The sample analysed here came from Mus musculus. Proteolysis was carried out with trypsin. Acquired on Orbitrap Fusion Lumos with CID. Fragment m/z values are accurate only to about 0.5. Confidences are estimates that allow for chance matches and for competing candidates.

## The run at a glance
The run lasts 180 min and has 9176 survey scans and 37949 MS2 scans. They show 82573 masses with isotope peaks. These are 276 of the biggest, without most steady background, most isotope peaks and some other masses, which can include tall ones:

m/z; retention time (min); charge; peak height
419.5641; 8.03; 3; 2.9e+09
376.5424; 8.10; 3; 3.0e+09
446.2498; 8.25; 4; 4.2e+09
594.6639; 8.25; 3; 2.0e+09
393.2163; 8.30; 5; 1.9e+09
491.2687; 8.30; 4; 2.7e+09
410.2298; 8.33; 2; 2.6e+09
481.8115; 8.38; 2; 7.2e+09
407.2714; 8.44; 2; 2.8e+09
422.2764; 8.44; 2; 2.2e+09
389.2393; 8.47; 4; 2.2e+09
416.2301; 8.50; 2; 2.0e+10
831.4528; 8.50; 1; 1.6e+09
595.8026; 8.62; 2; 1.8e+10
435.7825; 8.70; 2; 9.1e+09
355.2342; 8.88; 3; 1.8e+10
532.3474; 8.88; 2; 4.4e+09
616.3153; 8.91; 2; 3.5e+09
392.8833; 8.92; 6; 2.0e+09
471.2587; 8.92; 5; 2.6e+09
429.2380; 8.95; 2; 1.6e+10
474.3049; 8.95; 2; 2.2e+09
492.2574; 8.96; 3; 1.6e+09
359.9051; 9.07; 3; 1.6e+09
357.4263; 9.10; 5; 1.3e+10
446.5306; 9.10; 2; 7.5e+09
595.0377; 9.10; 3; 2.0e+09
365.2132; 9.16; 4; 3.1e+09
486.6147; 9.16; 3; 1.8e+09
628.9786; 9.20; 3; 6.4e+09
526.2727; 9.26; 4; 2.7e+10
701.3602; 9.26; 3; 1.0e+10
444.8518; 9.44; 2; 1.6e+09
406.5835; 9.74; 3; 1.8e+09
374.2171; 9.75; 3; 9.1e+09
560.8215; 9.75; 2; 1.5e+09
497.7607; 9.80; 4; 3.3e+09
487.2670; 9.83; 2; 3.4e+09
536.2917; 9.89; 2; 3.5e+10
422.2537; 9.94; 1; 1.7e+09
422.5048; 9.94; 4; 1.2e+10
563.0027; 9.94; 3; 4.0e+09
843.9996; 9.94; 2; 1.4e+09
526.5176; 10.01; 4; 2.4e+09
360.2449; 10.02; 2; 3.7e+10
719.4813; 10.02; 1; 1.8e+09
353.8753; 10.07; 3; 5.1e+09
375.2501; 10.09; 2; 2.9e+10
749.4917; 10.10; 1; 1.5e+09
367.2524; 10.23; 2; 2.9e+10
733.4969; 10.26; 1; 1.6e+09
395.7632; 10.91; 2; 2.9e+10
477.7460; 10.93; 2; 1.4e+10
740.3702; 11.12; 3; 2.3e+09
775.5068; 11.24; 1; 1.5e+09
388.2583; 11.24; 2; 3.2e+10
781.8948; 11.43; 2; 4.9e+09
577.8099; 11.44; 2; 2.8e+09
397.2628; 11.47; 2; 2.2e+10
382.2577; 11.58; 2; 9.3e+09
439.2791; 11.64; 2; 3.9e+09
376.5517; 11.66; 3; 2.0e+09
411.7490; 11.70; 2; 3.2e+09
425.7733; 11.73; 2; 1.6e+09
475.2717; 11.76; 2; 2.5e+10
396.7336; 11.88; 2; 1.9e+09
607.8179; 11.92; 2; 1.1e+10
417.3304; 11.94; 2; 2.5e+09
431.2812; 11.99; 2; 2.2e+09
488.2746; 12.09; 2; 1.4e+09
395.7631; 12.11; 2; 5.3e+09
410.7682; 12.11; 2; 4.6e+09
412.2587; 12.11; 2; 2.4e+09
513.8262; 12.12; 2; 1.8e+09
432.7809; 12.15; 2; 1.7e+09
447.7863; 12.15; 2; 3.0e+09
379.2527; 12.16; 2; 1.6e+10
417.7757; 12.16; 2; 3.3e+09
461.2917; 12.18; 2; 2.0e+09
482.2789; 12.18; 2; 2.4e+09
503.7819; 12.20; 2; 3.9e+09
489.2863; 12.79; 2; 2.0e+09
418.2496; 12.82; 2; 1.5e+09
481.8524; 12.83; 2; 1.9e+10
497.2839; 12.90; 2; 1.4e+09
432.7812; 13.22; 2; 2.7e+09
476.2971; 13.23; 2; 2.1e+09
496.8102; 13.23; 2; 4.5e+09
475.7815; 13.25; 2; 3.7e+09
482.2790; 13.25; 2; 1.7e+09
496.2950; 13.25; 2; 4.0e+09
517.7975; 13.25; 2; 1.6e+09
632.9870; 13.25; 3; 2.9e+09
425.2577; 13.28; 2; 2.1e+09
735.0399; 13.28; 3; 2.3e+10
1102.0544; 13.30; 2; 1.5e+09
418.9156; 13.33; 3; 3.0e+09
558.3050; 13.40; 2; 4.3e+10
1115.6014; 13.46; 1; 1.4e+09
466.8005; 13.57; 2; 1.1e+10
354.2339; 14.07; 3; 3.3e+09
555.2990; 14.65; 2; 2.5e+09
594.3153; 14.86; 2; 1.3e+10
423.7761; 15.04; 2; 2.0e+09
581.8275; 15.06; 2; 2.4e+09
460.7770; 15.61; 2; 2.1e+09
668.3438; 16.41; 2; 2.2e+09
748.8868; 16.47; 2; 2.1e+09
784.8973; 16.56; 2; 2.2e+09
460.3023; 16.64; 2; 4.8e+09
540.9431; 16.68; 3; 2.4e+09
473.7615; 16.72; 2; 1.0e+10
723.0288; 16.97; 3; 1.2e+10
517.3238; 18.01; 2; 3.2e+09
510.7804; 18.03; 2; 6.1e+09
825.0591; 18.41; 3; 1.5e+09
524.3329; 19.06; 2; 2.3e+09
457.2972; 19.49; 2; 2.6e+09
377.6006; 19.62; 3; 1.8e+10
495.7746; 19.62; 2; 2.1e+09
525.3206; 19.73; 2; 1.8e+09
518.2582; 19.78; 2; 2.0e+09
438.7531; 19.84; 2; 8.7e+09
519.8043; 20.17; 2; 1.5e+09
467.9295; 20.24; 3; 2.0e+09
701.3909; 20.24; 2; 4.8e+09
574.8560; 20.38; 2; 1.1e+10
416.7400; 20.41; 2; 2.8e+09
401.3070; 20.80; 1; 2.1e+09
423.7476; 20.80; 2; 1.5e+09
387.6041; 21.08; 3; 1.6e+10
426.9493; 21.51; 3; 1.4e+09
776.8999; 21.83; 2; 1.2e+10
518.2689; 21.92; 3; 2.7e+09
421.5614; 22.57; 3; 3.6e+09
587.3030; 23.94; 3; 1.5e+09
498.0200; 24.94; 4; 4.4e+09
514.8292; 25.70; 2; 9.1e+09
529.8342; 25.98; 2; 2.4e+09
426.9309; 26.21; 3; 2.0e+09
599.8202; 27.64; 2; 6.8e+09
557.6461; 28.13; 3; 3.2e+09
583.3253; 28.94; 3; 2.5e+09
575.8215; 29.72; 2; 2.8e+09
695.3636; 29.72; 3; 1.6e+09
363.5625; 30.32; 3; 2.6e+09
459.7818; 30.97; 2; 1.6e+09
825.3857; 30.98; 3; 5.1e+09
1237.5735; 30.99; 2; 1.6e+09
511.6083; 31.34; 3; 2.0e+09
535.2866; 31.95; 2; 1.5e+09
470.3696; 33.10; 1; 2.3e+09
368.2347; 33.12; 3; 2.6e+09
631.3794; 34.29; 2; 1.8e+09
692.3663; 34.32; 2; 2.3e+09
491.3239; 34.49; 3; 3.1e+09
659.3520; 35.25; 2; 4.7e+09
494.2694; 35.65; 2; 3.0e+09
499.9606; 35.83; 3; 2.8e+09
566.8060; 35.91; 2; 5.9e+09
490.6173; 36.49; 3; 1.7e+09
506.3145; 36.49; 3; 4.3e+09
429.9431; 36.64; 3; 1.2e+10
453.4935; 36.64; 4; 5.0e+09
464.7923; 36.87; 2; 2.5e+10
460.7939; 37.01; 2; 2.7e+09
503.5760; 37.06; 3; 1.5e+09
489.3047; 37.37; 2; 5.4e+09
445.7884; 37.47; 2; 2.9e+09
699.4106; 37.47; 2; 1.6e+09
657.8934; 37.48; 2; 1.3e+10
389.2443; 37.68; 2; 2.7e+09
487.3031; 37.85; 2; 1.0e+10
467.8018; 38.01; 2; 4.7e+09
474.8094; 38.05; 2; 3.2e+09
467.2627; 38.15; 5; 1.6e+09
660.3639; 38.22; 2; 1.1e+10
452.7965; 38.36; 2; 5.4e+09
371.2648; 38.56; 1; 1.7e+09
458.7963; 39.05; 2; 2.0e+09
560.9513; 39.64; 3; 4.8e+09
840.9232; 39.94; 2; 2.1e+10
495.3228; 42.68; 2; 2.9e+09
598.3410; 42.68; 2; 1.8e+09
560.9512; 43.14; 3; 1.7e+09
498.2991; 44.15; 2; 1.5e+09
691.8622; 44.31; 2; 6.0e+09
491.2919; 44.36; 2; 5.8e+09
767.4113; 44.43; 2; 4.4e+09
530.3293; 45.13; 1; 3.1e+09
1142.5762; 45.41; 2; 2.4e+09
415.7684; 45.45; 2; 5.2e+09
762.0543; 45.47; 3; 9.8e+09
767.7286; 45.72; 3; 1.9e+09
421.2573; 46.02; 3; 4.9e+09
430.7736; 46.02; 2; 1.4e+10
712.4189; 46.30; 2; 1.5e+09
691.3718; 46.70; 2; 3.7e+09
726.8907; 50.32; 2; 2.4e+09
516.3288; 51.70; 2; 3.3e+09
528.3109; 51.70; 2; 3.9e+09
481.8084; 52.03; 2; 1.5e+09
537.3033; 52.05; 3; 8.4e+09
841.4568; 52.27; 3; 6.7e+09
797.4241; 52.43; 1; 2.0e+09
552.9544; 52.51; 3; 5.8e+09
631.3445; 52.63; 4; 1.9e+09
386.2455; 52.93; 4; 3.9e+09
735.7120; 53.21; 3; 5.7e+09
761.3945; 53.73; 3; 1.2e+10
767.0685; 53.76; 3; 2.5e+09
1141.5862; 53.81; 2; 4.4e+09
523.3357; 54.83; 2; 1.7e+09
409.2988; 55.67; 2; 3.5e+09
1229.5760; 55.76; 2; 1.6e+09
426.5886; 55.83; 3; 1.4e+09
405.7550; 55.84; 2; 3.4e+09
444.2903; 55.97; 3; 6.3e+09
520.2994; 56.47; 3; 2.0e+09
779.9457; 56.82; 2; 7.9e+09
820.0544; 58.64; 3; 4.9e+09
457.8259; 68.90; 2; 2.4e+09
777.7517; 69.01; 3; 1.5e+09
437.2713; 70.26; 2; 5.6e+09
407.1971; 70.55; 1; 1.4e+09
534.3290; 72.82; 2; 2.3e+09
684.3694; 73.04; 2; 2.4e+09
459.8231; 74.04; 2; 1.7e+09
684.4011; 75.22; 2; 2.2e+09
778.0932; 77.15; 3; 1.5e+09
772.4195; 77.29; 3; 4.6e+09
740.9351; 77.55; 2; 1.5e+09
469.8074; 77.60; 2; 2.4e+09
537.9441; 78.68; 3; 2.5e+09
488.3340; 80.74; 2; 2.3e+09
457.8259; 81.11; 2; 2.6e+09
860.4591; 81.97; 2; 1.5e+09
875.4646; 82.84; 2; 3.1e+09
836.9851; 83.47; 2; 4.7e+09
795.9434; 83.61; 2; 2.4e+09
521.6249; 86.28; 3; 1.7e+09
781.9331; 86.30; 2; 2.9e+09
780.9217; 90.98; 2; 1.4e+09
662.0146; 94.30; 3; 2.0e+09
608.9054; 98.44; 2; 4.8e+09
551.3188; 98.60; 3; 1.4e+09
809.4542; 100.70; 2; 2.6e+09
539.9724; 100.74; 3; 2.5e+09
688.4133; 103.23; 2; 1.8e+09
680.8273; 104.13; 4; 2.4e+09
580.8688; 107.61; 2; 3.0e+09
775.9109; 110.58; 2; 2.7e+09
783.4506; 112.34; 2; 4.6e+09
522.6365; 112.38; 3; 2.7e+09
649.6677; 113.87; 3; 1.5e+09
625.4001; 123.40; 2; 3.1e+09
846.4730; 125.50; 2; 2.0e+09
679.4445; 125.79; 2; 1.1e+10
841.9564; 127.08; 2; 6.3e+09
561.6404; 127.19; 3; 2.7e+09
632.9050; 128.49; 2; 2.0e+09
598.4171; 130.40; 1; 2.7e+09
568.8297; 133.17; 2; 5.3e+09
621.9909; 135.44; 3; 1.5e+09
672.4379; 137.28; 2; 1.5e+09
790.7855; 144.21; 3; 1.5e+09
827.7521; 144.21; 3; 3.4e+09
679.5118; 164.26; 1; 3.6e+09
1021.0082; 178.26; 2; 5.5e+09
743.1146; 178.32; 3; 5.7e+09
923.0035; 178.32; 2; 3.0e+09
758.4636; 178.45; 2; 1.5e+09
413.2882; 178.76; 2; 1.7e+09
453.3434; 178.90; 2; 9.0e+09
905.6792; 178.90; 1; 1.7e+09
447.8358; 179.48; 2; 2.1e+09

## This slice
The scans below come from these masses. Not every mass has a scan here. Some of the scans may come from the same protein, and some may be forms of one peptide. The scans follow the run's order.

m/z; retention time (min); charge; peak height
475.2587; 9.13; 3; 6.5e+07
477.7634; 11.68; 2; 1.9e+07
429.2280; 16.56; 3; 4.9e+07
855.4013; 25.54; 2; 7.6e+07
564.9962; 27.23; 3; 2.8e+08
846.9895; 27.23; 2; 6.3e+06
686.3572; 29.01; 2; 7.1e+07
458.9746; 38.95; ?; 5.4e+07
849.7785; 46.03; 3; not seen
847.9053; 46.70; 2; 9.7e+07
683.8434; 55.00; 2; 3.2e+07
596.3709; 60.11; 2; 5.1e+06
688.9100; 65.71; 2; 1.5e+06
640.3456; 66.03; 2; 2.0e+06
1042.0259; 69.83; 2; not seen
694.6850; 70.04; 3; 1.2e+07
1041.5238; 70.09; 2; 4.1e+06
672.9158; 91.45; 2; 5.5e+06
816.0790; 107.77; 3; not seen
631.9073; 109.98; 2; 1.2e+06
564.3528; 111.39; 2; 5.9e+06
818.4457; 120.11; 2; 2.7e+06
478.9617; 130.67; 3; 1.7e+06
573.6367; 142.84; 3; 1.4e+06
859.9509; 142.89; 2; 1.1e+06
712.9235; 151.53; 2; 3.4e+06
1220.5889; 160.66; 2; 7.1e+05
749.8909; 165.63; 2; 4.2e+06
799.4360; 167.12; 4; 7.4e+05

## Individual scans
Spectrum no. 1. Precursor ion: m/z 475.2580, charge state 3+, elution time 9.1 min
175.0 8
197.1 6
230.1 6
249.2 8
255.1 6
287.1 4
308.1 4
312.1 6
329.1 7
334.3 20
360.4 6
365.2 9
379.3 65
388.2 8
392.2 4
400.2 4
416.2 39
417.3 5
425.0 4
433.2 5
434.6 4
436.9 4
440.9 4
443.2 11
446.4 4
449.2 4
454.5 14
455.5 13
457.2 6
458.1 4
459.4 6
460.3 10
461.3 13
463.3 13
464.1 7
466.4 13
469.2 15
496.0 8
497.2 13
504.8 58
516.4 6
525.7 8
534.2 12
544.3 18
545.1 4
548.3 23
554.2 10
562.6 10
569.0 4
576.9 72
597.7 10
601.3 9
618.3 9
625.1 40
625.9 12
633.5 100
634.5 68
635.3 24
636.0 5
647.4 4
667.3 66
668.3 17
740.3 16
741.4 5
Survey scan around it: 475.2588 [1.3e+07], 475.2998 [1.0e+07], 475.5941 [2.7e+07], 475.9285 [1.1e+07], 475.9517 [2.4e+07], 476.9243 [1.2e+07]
Interpreted peaks:
175.0 y1
249.2 y5^2
255.1 y2-NH3
287.1 b1
312.1 y3-NH3
329.1 y3
334.3 y7^2
379.3 b5^2
388.2 a2
400.2 y4
416.2 b2
417.3 b2 iso1
440.9 y9^2
497.2 y5
504.8 y10^2
544.3 b3
545.1 b3 iso1
548.3 b9^2
554.2 y6
576.9 b10^2
601.3 b4
625.1 b11^2
667.3 y7
668.3 y7 iso1
740.3 b5-NH3
741.4 b5-NH3 iso1
Call: [TMT6plex]-GEQGRP[Oxidation]GPAGPR (confidence 90%)
Source protein: Collagen alpha-1(VII) chain (Col7a1, Q63870)

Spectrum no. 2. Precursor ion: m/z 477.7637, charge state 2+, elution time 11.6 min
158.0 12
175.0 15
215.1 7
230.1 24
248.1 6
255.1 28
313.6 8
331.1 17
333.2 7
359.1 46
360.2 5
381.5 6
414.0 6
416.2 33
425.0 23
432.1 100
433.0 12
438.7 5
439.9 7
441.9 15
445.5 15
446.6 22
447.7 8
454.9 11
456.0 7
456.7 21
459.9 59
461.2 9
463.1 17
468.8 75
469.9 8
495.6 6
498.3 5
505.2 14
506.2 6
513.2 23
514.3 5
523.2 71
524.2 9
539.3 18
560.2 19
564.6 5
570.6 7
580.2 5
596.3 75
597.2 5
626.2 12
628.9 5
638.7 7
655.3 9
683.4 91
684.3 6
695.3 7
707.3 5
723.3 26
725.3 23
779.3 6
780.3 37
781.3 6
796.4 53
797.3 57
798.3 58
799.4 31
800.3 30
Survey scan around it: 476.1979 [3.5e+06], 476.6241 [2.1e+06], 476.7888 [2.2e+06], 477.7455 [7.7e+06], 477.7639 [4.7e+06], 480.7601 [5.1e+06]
Interpreted peaks:
158.0 y1-NH3
175.0 y1
255.1 y2-NH3
331.1 a1
359.1 b1
360.2 b1 iso1
416.2 b2
468.8 parent-H2O^2
513.2 b3
514.3 b3 iso1
539.3 y5
596.3 y6
597.2 y6 iso1
626.2 b4
655.3 a5
683.4 b5
684.3 b5 iso1
780.3 b6
781.3 b6 iso1
Call: [TMT6plex]-EGPP[Oxidation]GPR (confidence 90%)
Source protein: Collagen alpha-1(VII) chain (Col7a1, Q63870) (or a close relative)

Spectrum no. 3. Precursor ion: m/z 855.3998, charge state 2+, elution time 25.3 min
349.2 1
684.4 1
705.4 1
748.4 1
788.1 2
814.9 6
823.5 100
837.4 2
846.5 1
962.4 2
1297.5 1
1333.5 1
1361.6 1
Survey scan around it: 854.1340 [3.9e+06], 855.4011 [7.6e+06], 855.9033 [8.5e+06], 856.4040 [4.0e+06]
Interpreted peaks:
705.4 y6
748.4 b4
962.4 y9
1361.6 b10
Call: [TMT6plex]-M[Oxidation]NQEGAENLESSR (confidence 90%)
Source protein: Myosin, heavy chain 15 (Myh15, E9Q264)

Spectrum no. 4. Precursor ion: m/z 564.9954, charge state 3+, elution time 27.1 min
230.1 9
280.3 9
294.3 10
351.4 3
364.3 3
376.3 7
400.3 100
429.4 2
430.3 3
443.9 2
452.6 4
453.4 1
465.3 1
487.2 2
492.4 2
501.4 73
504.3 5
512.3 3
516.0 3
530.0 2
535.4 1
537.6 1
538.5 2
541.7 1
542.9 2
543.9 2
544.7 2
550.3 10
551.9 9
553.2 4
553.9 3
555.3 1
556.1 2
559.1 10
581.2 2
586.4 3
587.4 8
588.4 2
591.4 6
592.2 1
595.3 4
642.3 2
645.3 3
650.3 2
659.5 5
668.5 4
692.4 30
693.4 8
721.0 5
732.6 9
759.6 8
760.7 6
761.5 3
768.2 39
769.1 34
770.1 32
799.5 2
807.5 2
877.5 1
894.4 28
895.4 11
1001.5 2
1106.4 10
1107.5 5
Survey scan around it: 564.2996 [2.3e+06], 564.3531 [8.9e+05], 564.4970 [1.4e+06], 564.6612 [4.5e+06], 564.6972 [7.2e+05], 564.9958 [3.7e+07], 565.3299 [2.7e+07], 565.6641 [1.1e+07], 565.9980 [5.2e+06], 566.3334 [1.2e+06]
Interpreted peaks:
294.3 b1^2
376.3 y1
400.3 b3^2
443.9 b4^2
501.4 b5^2
504.3 y2
551.9 b6^2
553.9 y8^2
559.1 parent-H2O^3
586.4 b7-H2O^2
587.4 b1
588.4 b1 iso1
591.4 y3
592.2 y3 iso1
595.3 b7^2
659.5 b8^2
692.4 y4
693.4 y4 iso1
799.5 b3
894.4 y6
895.4 y6 iso1
1001.5 b5
1106.4 y8
1107.5 y8 iso1
Call: [TMT6plex]-K[TMT6plex]PDSDTSQK[TMT6plex] (confidence 99%)
Source protein: Aspartate-beta-hydroxylase (Asph, A2AL78)

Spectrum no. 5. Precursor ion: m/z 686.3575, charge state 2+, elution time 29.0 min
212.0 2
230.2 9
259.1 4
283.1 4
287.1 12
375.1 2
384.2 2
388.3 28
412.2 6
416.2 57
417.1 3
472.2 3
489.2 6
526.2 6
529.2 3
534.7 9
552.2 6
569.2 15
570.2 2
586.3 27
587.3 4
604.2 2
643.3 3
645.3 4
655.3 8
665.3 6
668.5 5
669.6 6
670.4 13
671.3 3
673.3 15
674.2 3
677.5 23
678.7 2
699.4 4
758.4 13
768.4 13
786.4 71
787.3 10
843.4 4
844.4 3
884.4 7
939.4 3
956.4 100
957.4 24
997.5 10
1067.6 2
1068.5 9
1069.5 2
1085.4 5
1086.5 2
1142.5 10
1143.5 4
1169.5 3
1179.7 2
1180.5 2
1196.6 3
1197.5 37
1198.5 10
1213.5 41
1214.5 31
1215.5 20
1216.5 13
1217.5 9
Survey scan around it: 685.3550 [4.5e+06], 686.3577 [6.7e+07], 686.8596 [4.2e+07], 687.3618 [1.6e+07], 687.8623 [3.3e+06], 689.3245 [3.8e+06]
Interpreted peaks:
259.1 a1
287.1 b1
375.1 y3
388.3 a2
416.2 b2
417.1 b2 iso1
472.2 y4-NH3
489.2 y4
529.2 b3
569.2 y5-NH3 or b4-NH3
586.3 b4 or y5
645.3 a5
655.3 b5-H2O
673.3 b5
674.2 b5 iso1
677.5 parent-H2O^2
699.4 y6
758.4 a6
768.4 b6-H2O or y7-H2O
786.4 y7
787.3 y7 iso1
843.4 y8
939.4 y9-NH3
956.4 y9
957.4 y9 iso1
997.5 b8
1067.6 y10-H2O
1068.5 b9
1069.5 b9 iso1
1085.4 y10
1086.5 y10 iso1
1179.7 b10-H2O
1197.5 b10
1198.5 b10 iso1
Call: [TMT6plex]-GEP[Oxidation]GSLPNAER (confidence 25%)
Source protein: Collagen alpha-1(VII) chain (Col7a1, Q63870), if the peptide is right

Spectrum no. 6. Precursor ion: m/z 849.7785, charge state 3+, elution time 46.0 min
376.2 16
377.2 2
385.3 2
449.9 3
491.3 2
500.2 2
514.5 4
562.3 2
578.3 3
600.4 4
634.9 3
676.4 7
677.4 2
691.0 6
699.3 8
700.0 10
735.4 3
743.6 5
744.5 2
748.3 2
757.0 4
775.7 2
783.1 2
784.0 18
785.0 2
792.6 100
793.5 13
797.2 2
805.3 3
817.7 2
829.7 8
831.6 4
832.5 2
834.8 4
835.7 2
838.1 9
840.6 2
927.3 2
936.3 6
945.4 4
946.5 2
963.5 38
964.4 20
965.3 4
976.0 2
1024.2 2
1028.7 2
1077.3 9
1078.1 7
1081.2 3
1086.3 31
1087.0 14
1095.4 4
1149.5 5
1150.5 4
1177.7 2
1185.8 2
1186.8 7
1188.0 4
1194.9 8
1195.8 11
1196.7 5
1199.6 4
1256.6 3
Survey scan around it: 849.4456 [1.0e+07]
Interpreted peaks:
376.2 y1
377.2 y1 iso1
385.3 b4^2
491.3 y2
500.2 b2
562.3 y3
578.3 b7^2
634.9 b8^2
676.4 y4
677.4 y4 iso1
699.3 b9^2
792.6 b11^2
805.3 y5
945.4 y7-H2O
963.5 y7
964.4 y7 iso1
1077.3 b17-H2O^2 or b17-NH3^2
1086.3 b17^2
1149.5 y9
1150.5 y9 iso1
Call: [TMT6plex]-RNLREEQLEADGTENADK[TMT6plex] with an M+1 precursor (confidence 99%)
Source protein: Myosin, heavy chain 15 (Myh15, E9Q264)

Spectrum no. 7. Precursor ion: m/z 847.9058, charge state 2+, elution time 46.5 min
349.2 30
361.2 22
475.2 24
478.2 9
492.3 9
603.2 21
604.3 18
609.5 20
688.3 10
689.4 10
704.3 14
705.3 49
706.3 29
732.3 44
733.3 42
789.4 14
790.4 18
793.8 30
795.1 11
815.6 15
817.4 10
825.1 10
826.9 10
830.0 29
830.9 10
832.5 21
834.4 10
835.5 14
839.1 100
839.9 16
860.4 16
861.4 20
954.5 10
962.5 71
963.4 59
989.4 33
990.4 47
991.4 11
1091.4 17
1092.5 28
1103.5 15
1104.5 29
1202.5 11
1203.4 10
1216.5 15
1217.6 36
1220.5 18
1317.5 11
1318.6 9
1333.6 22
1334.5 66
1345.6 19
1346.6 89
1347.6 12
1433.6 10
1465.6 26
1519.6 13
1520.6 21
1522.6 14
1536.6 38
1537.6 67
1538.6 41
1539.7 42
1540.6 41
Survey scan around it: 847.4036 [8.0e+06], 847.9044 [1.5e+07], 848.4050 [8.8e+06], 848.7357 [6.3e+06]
Interpreted peaks:
349.2 y3
361.2 b1
475.2 b2
478.2 y4
603.2 b3
688.3 y6-NH3
704.3 a4
705.3 y6
706.3 y6 iso1
732.3 b4
789.4 b5
817.4 y7-NH3
834.4 y7
860.4 b6
962.5 y9
989.4 b7
1091.4 y10
1103.5 b8
1202.5 y11-NH3
1216.5 b9
1333.6 y12
1345.6 b10
1519.6 b12
Call: [TMT6plex]-MNQEGAENLESSR with an M+1 precursor (confidence 80%) or [TMT6plex]-MNQ[Deamidated]EGAENLESSR (confidence 10%) or [TMT6plex]-MNQEGAEN[Deamidated]LESSR (confidence 10%)
Source protein: Myosin, heavy chain 15 (Myh15, E9Q264)

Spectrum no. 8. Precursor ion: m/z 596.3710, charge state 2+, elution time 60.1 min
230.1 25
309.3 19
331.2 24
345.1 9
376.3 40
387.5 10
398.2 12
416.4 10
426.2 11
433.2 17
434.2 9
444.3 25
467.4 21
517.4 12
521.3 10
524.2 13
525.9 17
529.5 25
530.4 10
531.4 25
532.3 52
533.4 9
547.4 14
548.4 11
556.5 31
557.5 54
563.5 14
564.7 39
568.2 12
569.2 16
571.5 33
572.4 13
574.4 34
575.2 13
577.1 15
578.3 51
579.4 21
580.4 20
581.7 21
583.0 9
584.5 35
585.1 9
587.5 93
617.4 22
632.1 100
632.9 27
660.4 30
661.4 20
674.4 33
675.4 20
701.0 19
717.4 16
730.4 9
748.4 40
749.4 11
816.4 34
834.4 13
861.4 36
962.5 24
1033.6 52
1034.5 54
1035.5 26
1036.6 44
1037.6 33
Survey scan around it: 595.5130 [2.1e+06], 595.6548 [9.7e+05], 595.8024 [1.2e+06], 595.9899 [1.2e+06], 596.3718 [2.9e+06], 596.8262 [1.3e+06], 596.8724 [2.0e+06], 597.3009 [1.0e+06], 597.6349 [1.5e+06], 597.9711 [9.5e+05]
Interpreted peaks:
331.2 b1
376.3 y1
416.4 a2
426.2 b2-H2O
444.3 b2
531.4 b3
532.3 y3
533.4 y3 iso1
587.5 parent-H2O^2
660.4 b4
717.4 b5
730.4 y5-H2O
748.4 y5
749.4 y5 iso1
816.4 b6
861.4 y6
Call: [TMT6plex]-TLSEGVK[TMT6plex] (confidence 95%)
Source protein: ABC-type organic anion transporter ABCA8A (Abca8a, Q8K442) (or a close relative)

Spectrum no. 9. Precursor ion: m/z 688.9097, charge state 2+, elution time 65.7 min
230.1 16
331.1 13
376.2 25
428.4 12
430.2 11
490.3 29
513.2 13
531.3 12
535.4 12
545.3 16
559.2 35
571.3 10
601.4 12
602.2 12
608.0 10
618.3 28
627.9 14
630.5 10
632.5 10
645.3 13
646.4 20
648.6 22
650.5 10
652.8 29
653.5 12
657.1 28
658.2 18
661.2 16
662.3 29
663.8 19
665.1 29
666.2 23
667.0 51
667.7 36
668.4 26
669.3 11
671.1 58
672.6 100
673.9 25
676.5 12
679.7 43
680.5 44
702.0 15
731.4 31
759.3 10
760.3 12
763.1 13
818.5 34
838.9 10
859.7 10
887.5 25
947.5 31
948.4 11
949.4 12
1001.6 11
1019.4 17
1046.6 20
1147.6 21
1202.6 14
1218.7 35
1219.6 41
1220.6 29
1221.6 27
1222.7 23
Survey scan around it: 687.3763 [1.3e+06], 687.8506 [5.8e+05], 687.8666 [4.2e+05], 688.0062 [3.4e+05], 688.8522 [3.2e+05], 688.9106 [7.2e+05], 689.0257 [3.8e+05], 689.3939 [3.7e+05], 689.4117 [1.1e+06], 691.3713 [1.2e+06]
Interpreted peaks:
331.1 b1
376.2 y1
430.2 b2
490.3 y2
531.3 a3
559.2 b3
618.3 y3
646.4 b4
679.7 parent-H2O^2
731.4 y4
759.3 b5
818.5 y5
887.5 b6
947.5 y6
948.4 y6 iso1
1001.6 b7
1046.6 y7
Call: [TMT6plex]-TVESLQNK[TMT6plex] (confidence 99%)
Source protein: Serine/threonine-protein kinase SIK2 (Sik2, Q8CFH6)

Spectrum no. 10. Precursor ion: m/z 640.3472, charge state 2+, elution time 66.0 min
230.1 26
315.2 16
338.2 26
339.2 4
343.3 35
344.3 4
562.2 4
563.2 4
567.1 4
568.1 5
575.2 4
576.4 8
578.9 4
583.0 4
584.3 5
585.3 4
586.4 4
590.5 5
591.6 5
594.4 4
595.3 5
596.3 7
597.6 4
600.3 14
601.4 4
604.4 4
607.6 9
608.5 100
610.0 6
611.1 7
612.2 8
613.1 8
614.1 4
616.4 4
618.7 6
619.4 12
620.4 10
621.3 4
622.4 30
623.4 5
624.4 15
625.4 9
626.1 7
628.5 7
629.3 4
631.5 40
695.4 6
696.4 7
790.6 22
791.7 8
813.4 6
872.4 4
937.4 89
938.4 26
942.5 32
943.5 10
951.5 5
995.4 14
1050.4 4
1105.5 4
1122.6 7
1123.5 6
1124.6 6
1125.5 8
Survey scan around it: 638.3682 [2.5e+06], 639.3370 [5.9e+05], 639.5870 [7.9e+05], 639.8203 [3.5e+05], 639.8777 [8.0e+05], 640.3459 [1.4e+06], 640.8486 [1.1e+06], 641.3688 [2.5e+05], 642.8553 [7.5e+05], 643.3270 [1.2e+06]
Interpreted peaks:
315.2 a1
338.2 y2
343.3 b1
631.5 parent-H2O^2
695.4 y6-NH3
813.4 b7
937.4 y9
938.4 y9 iso1
942.5 b8
943.5 b8 iso1
1105.5 b9
Call: [TMT6plex]-LPGASSAEYR (confidence 90%)
Source protein: Son of sevenless homolog 1 (Sos1, Q62245)

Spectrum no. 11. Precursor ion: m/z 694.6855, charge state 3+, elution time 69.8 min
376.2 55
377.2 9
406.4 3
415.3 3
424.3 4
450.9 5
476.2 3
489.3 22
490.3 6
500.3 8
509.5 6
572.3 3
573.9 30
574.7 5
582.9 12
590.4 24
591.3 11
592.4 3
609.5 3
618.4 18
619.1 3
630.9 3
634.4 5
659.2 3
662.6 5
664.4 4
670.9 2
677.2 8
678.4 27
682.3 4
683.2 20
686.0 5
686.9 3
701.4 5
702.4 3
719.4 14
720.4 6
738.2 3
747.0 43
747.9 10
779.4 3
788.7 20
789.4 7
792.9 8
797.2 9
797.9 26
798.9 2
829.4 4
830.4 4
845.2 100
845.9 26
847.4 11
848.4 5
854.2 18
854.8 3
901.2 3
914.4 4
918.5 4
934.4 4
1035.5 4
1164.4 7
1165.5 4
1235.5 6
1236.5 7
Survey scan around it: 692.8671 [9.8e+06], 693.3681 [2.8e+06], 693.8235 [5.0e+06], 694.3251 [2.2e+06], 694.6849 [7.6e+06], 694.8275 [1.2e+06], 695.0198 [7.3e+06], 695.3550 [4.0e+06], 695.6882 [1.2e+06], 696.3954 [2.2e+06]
Interpreted peaks:
376.2 y1
377.2 y1 iso1
489.3 y2
490.3 y2 iso1
573.9 b8-H2O^2
582.9 b8^2
590.4 y3
591.3 y3 iso1
618.4 y9^2 or b9^2
682.3 b10^2
683.2 y10^2
719.4 y4
720.4 y4 iso1
747.0 b11^2
797.2 b12^2
845.2 b13-H2O^2
847.4 b5 or y5
854.2 b13^2 or y13-H2O^2
918.5 y6
934.4 b6
1035.5 b7
1164.4 b8
1165.5 b8 iso1
1235.5 b9
Call: [TMT6plex]-QAC[Carbamidomethyl]EESTEAQETLK[TMT6plex] (confidence 99%)
Source protein: Myosin, heavy chain 15 (Myh15, E9Q264)

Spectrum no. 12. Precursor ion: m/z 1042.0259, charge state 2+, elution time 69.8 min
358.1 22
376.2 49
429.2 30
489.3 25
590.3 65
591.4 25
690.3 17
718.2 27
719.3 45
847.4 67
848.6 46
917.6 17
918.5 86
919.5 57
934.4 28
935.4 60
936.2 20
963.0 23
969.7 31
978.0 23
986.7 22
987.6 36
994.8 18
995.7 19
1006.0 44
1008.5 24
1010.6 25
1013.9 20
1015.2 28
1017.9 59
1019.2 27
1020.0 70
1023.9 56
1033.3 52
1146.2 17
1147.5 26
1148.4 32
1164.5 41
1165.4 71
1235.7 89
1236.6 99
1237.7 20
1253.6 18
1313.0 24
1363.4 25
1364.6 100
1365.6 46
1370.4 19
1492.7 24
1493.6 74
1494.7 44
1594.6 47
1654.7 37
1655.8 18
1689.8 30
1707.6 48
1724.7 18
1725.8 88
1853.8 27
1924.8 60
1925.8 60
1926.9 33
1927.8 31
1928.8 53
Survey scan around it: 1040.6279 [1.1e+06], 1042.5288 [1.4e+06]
Interpreted peaks:
358.1 b1
376.2 y1
429.2 b2
489.3 y2
590.3 y3
591.4 y3 iso1
690.3 a4
718.2 b4
719.3 y4
847.4 y5 or b5
918.5 y6
919.5 y6 iso1
934.4 b6
1033.3 parent-NH3^2
1146.2 b8-H2O
1147.5 b8-NH3
1148.4 y8
1164.5 b8
1235.7 y9
1363.4 b10
1364.6 y10
1365.6 y10 iso1
1492.7 b11
1493.6 y11
1494.7 y11 iso1
1724.7 y13
Call: [TMT6plex]-QAC[Carbamidomethyl]EESTEAQETLK[TMT6plex] with an M+1 precursor (confidence 90%) or [TMT6plex]-QAC[Carbamidomethyl]EESTEAQ[Deamidated]ETLK[TMT6plex] (confidence 10%)
Source protein: Myosin, heavy chain 15 (Myh15, E9Q264)

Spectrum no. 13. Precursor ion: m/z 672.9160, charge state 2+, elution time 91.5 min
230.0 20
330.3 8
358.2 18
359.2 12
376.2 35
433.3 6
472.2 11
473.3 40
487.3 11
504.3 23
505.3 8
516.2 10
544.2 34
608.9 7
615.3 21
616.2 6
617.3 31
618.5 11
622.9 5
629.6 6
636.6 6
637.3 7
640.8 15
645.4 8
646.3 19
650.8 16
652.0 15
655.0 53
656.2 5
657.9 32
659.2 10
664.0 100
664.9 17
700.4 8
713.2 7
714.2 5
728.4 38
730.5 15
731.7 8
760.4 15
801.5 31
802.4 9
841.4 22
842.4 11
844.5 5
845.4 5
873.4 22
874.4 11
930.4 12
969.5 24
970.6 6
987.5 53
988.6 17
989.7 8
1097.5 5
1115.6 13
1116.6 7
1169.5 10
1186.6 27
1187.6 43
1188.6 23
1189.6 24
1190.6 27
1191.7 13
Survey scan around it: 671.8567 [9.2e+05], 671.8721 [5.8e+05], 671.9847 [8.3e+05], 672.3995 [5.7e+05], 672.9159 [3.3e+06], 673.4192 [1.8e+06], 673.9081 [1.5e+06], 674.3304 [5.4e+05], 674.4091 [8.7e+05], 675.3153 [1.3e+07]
Interpreted peaks:
330.3 a1
358.2 b1
376.2 y1
487.3 y2-NH3
504.3 y2
505.3 y2 iso1
516.2 a3
544.2 b3
615.3 b4
616.2 b4 iso1
617.3 y3
664.0 parent-H2O^2
728.4 b5
730.5 y4
731.7 y4 iso1
801.5 y5
802.4 y5 iso1
841.4 b6
842.4 b6 iso1
930.4 y6
969.5 b7
987.5 y7
988.6 y7 iso1
Call: [TMT6plex]-QGEALLQK[TMT6plex] (confidence 99%)
Source protein: 5'-3' exonuclease PLD4 (Pld4, Q8BG07)

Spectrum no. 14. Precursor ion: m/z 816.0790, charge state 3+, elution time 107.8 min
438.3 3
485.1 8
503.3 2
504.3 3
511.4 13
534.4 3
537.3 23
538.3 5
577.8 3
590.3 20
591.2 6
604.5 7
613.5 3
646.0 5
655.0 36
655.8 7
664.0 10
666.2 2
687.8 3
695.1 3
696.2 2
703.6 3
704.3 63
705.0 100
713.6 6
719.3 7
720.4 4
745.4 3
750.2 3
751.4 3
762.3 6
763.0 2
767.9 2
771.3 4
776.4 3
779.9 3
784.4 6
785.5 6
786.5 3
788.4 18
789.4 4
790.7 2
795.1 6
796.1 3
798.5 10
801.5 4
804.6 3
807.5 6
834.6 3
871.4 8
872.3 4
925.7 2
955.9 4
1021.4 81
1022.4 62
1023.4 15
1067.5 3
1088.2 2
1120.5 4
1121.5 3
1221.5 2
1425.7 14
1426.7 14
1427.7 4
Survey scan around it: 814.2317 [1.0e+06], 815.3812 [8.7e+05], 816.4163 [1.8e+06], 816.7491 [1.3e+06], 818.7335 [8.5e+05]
Interpreted peaks:
511.4 y9^2
537.3 y5
538.3 y5 iso1
590.3 b4
591.2 b4 iso1
613.5 b11^2
655.0 b12-H2O^2
664.0 b12^2
666.2 y6
704.3 b13-H2O^2
784.4 b6
788.4 y15^2
871.4 b7
872.3 b7 iso1
1021.4 y9
1022.4 y9 iso1
1067.5 b9
1120.5 y10
1121.5 y10 iso1
1221.5 y11
1425.7 b13
1426.7 b13 iso1
Call: [TMT6plex]-SDSAPPSPVSATVPEEEPPAPR (confidence 99%)
Source protein: Junctophilin-2 (Jph2, Q9ET78)

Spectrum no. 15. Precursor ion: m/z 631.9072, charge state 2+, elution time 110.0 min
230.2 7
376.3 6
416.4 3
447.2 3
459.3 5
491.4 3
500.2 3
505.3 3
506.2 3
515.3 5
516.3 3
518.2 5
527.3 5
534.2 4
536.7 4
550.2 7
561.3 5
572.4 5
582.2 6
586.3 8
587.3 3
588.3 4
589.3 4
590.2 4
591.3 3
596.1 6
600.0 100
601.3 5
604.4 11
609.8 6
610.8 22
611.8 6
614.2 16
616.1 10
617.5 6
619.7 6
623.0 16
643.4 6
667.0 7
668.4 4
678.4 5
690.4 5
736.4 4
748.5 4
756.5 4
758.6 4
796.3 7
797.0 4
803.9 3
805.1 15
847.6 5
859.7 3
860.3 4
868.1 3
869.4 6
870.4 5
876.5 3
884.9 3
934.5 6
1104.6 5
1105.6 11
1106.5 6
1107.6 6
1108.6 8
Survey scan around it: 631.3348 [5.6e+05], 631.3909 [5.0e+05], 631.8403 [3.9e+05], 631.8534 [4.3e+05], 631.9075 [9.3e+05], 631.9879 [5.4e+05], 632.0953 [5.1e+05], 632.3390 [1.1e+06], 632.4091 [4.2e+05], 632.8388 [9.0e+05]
Interpreted peaks: no assignments
Call: none found

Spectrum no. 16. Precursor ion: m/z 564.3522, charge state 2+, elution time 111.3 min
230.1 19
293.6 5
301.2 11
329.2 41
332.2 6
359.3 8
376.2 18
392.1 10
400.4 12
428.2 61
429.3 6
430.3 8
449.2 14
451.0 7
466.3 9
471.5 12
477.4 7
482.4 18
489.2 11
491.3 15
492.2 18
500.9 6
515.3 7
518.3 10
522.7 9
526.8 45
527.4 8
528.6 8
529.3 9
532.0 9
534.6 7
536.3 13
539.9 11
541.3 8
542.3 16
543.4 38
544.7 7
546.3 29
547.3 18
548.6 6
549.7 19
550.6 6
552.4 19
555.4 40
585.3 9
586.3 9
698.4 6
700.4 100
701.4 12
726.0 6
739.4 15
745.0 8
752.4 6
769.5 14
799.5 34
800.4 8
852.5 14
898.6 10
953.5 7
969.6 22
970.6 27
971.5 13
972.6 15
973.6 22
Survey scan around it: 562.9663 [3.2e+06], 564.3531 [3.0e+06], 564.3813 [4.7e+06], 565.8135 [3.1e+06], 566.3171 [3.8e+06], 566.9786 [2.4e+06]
Interpreted peaks:
359.3 b1
430.3 b2
515.3 a3
543.4 b3
555.4 parent-H2O^2
585.3 y5
698.4 y6
739.4 b5
752.4 y7-NH3
769.5 y7
852.5 b6
953.5 b7
Call: [TMT6plex]-EALPVLTR (confidence 98%)
Source protein: Ubiquitin thioesterase OTU1 (Yod1, Q8CB27)

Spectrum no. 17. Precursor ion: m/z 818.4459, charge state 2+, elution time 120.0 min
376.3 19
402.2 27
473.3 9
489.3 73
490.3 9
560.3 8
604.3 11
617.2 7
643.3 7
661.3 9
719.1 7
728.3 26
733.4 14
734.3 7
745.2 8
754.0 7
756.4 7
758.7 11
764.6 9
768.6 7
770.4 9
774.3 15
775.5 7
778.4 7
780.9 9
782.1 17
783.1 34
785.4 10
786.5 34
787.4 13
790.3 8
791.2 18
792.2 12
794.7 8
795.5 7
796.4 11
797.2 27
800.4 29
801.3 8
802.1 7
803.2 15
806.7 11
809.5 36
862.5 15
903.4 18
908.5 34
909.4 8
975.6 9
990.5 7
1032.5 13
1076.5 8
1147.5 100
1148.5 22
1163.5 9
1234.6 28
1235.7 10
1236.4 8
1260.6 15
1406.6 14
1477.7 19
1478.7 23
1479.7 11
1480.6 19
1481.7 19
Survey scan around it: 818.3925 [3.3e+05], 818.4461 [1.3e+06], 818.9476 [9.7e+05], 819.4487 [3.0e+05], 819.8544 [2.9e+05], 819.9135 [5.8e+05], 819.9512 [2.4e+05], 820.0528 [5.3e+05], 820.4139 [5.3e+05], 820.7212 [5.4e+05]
Interpreted peaks:
376.3 y1
402.2 b2
473.3 b3
489.3 y2
490.3 y2 iso1
560.3 b4
604.3 y3
643.3 b5-H2O
661.3 b5
733.4 y4
734.3 y4 iso1
756.4 b6-H2O
774.3 b6
809.5 parent-H2O^2
862.5 y5
903.4 b7
975.6 y6
1032.5 b8
1076.5 y7
1147.5 b9
1148.5 b9 iso1
1163.5 y8
1234.6 y9
1235.7 y9 iso1
1260.6 b10
Call: [TMT6plex]-GDASTLEEDLK[TMT6plex] (confidence 99%)
Source protein: Triacylglycerol hydrolase DDHD2 (Ddhd2, Q80Y98)

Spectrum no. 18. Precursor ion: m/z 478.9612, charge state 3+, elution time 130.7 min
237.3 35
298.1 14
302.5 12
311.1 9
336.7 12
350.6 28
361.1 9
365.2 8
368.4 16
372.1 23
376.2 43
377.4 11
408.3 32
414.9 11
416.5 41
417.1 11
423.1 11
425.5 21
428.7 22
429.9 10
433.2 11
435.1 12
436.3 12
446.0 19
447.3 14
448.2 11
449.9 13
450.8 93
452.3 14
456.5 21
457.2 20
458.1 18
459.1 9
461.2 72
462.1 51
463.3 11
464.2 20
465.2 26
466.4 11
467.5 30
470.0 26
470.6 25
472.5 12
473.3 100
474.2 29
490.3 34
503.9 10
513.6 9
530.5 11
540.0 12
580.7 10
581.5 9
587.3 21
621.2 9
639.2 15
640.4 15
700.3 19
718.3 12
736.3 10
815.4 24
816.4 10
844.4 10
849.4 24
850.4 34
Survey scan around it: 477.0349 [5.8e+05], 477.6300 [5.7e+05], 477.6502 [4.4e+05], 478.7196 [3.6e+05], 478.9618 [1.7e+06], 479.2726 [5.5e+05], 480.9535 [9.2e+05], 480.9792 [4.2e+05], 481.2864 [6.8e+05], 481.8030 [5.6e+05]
Interpreted peaks: no assignments
Call: no confident match

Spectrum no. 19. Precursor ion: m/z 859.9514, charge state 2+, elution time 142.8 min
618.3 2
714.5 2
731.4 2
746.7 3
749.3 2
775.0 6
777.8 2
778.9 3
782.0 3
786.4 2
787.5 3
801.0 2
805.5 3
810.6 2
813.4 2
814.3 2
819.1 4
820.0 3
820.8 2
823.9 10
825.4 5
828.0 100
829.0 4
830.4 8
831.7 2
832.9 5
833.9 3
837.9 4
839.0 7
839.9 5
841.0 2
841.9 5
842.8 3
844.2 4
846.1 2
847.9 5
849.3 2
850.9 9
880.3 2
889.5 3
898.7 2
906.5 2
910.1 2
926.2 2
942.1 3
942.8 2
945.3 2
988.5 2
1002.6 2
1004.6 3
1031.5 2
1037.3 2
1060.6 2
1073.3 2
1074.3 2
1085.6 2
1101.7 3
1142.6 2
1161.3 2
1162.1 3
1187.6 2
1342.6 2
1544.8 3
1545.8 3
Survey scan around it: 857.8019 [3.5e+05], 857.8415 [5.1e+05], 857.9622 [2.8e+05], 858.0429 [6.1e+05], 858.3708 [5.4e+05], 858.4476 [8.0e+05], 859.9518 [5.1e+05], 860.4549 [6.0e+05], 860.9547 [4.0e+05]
Interpreted peaks:
813.4 y7-NH3
830.4 y7
850.9 parent-H2O^2
889.5 b6
1101.7 b8
1544.8 b12
1545.8 b12 iso1
Call: [TMT6plex]-M[Oxidation]GVIQDVLGEEQR (confidence 90%)
Source protein: Rho GTPase-activating protein 35 (Arhgap35, Q91YM2)

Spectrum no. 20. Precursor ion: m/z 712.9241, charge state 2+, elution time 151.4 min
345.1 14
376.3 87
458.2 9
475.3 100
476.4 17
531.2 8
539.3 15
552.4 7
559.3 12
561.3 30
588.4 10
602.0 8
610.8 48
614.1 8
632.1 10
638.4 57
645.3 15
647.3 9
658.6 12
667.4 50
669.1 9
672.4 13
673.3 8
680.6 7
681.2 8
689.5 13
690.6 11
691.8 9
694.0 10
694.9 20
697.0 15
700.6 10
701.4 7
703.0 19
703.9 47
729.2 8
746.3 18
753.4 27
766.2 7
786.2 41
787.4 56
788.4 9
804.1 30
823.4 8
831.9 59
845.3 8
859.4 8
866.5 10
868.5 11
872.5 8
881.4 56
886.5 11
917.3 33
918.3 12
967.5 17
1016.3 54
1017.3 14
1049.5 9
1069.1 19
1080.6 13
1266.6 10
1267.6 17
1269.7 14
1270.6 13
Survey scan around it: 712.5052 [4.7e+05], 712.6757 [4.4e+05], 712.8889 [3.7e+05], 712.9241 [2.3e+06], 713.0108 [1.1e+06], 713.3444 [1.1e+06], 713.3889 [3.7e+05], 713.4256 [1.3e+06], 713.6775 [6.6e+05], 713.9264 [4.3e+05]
Interpreted peaks:
345.1 b1
376.3 y1
458.2 b2
531.2 a3
539.3 y2
559.3 b3
638.4 y3
672.4 b4
703.9 parent-H2O^2
753.4 y4
787.4 b5
788.4 b5 iso1
866.5 y5
868.5 b6-H2O
886.5 b6
967.5 y6
1049.5 b7
1080.6 y7
Call: [TMT6plex]-DLTLDVYK[TMT6plex] (confidence 99%)
Source protein: ABC-type organic anion transporter ABCA8A (Abca8a, Q8K442)

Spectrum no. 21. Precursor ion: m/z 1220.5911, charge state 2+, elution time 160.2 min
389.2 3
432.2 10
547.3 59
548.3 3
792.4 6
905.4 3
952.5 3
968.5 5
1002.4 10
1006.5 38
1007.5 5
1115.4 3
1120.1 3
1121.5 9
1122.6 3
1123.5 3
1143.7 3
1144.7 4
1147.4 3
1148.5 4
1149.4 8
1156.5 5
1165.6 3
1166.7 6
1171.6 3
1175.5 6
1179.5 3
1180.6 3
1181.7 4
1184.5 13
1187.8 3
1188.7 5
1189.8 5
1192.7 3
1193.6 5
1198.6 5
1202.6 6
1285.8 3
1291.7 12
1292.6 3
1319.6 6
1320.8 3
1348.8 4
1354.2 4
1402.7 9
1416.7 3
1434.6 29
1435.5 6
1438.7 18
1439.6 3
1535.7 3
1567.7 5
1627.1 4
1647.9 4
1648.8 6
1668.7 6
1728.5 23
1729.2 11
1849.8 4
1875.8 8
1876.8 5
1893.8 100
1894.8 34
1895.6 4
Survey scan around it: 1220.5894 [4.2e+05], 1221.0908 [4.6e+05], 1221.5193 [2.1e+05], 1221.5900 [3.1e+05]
Interpreted peaks:
389.2 y3
432.2 b2
547.3 b3
548.3 b3 iso1
792.4 y8
905.4 y9
1002.4 b7
1006.5 y10
1007.5 y10 iso1
1121.5 y11 or a8
1149.4 b8
1291.7 y13
1292.6 y13 iso1
1319.6 b10
1320.8 b10 iso1
1416.7 b11-H2O
1434.6 b11
1435.5 b11 iso1
1438.7 y14
1439.6 y14 iso1
1535.7 b12
1567.7 y15
1648.8 b13
1668.7 y16
1849.8 b16
1875.8 y18-H2O
1893.8 y18
1894.8 y18 iso1
Call: [TMT6plex]-SDDPQTEFGLDTLGSGSDTIR (confidence 99%)
Source protein: Collagen alpha-1(VII) chain (Col7a1, Q63870)

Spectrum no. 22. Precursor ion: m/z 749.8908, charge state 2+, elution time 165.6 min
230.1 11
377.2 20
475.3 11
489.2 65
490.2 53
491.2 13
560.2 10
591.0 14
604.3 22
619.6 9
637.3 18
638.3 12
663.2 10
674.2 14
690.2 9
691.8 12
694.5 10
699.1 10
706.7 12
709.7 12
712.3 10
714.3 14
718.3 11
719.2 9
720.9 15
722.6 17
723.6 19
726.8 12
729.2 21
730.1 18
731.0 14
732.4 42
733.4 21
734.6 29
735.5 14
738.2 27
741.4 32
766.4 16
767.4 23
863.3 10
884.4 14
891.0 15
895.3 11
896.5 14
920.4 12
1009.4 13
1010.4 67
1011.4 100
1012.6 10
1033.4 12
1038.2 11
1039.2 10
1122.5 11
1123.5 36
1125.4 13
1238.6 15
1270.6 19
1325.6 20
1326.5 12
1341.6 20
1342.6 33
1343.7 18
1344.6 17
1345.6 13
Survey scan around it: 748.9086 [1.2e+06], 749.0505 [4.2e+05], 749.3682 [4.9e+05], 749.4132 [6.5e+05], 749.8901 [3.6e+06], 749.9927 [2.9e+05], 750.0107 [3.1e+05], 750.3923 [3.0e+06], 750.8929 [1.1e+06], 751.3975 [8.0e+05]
Interpreted peaks:
377.2 b1
489.2 y4
604.3 y5
637.3 b3
766.4 b4
895.3 b5
1009.4 y8
1010.4 b6
1122.5 y9
Call: [TMT6plex]-FLFEEDNLSR (confidence 99%)
Source protein: Matrilin-2 (Matn2, O08746)

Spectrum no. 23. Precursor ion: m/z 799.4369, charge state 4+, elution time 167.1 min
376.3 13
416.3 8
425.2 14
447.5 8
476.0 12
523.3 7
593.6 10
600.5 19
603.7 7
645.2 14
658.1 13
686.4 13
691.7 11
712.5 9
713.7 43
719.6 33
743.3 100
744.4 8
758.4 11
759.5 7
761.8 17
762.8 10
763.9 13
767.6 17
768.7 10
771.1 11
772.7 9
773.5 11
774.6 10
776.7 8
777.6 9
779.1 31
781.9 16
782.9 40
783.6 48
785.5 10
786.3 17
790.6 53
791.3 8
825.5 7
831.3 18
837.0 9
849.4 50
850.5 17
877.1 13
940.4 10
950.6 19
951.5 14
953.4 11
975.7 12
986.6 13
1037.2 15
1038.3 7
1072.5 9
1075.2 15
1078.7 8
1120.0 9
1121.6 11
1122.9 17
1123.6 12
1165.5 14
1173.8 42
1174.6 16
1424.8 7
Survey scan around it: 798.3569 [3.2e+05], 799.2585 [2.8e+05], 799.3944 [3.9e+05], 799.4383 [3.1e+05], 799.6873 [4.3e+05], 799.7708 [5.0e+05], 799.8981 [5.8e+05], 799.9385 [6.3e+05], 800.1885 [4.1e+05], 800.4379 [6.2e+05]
Interpreted peaks:
376.3 y1
416.3 y5-H2O^2
476.0 y6^2
523.3 y2
600.5 b7^2
686.4 b4
743.3 b5
744.4 b5 iso1
779.1 y12^2
825.5 b6-NH3
849.4 y5
850.5 y5 iso1
950.6 y6
951.5 y6 iso1
986.6 b14^2
1037.2 b15^2
1078.7 b16-H2O^2
1123.6 b17^2
1173.8 b18^2
Call: [TMT6plex]-DLLN[Deamidated]GVK[TMT6plex]PQDVDFATTATPTQM[Oxidation]K[TMT6plex] (confidence 85%)
Source protein: CCA tRNA nucleotidyltransferase 1, mitochondrial (Trnt1, Q8K1J6)

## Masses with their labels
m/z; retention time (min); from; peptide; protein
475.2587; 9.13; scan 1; [TMT6plex]-GEQGRP[Oxidation]GPAGPR; Col7a1
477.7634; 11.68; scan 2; [TMT6plex]-EGPP[Oxidation]GPR; Col7a1 (or a close relative)
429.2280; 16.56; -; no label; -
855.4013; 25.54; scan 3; [TMT6plex]-M[Oxidation]NQEGAENLESSR; Myh15
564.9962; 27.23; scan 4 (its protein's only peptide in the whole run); [TMT6plex]-K[TMT6plex]PDSDTSQK[TMT6plex]; Asph (rests on one peptide)
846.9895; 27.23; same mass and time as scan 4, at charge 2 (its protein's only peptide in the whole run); [TMT6plex]-K[TMT6plex]PDSDTSQK[TMT6plex]; Asph (rests on one peptide)
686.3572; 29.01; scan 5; [TMT6plex]-GEP[Oxidation]GSLPNAER (only a guess); Col7a1, if the peptide is right
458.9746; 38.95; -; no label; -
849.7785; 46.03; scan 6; [TMT6plex]-RNLREEQLEADGTENADK[TMT6plex] with an M+1 precursor; Myh15
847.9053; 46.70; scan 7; [TMT6plex]-MNQEGAENLESSR with an M+1 precursor (uncertain); Myh15
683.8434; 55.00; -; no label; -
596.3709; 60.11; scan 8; [TMT6plex]-TLSEGVK[TMT6plex]; Abca8a (or a close relative)
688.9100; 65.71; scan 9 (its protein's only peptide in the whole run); [TMT6plex]-TVESLQNK[TMT6plex]; Sik2 (rests on one peptide)
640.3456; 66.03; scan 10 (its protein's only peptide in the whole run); [TMT6plex]-LPGASSAEYR; Sos1 (rests on one peptide)
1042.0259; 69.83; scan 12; [TMT6plex]-QAC[Carbamidomethyl]EESTEAQETLK[TMT6plex] with an M+1 precursor; Myh15
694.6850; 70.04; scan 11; [TMT6plex]-QAC[Carbamidomethyl]EESTEAQETLK[TMT6plex]; Myh15
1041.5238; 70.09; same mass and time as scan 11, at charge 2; [TMT6plex]-QAC[Carbamidomethyl]EESTEAQETLK[TMT6plex]; Myh15
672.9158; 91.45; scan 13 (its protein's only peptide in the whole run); [TMT6plex]-QGEALLQK[TMT6plex]; Pld4 (rests on one peptide)
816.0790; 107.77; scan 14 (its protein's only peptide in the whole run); [TMT6plex]-SDSAPPSPVSATVPEEEPPAPR; Jph2 (rests on one peptide)
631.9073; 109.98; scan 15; no label; -
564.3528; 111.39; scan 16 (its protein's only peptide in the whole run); [TMT6plex]-EALPVLTR; Yod1 (rests on one peptide)
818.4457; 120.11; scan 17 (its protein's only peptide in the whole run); [TMT6plex]-GDASTLEEDLK[TMT6plex]; Ddhd2 (rests on one peptide)
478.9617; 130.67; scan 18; no label; -
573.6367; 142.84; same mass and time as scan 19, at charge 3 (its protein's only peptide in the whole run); [TMT6plex]-M[Oxidation]GVIQDVLGEEQR; Arhgap35 (rests on one peptide)
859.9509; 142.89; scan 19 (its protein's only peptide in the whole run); [TMT6plex]-M[Oxidation]GVIQDVLGEEQR; Arhgap35 (rests on one peptide)
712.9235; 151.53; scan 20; [TMT6plex]-DLTLDVYK[TMT6plex]; Abca8a
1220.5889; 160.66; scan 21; [TMT6plex]-SDDPQTEFGLDTLGSGSDTIR; Col7a1
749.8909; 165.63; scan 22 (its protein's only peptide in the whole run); [TMT6plex]-FLFEEDNLSR; Matn2 (rests on one peptide)
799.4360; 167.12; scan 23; [TMT6plex]-DLLN[Deamidated]GVK[TMT6plex]PQDVDFATTATPTQM[Oxidation]K[TMT6plex]; Trnt1

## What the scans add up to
- Scans 1, 2 and 21: 3 peptides of Collagen alpha-1(VII) chain (Col7a1, Q63870). These scans cover residues 86-106, 2517-2523 and 2757-2768 of its 2944 residues. 1 of the peptides could also come from a close relative. Scan 5 may belong here too.
- Scans 3, 6, 7, 11 and 12: 3 peptides of Myosin, heavy chain 15 (Myh15, E9Q264). These scans cover residues 357-374, 1052-1064 and 1477-1490 of its 1925 residues.
- Scans 8 and 20: 2 peptides of ABC-type organic anion transporter ABCA8A (Abca8a, Q8K442). These scans cover residues 499-506 and 1416-1422 of its 1620 residues. 1 of the peptides could also come from a close relative.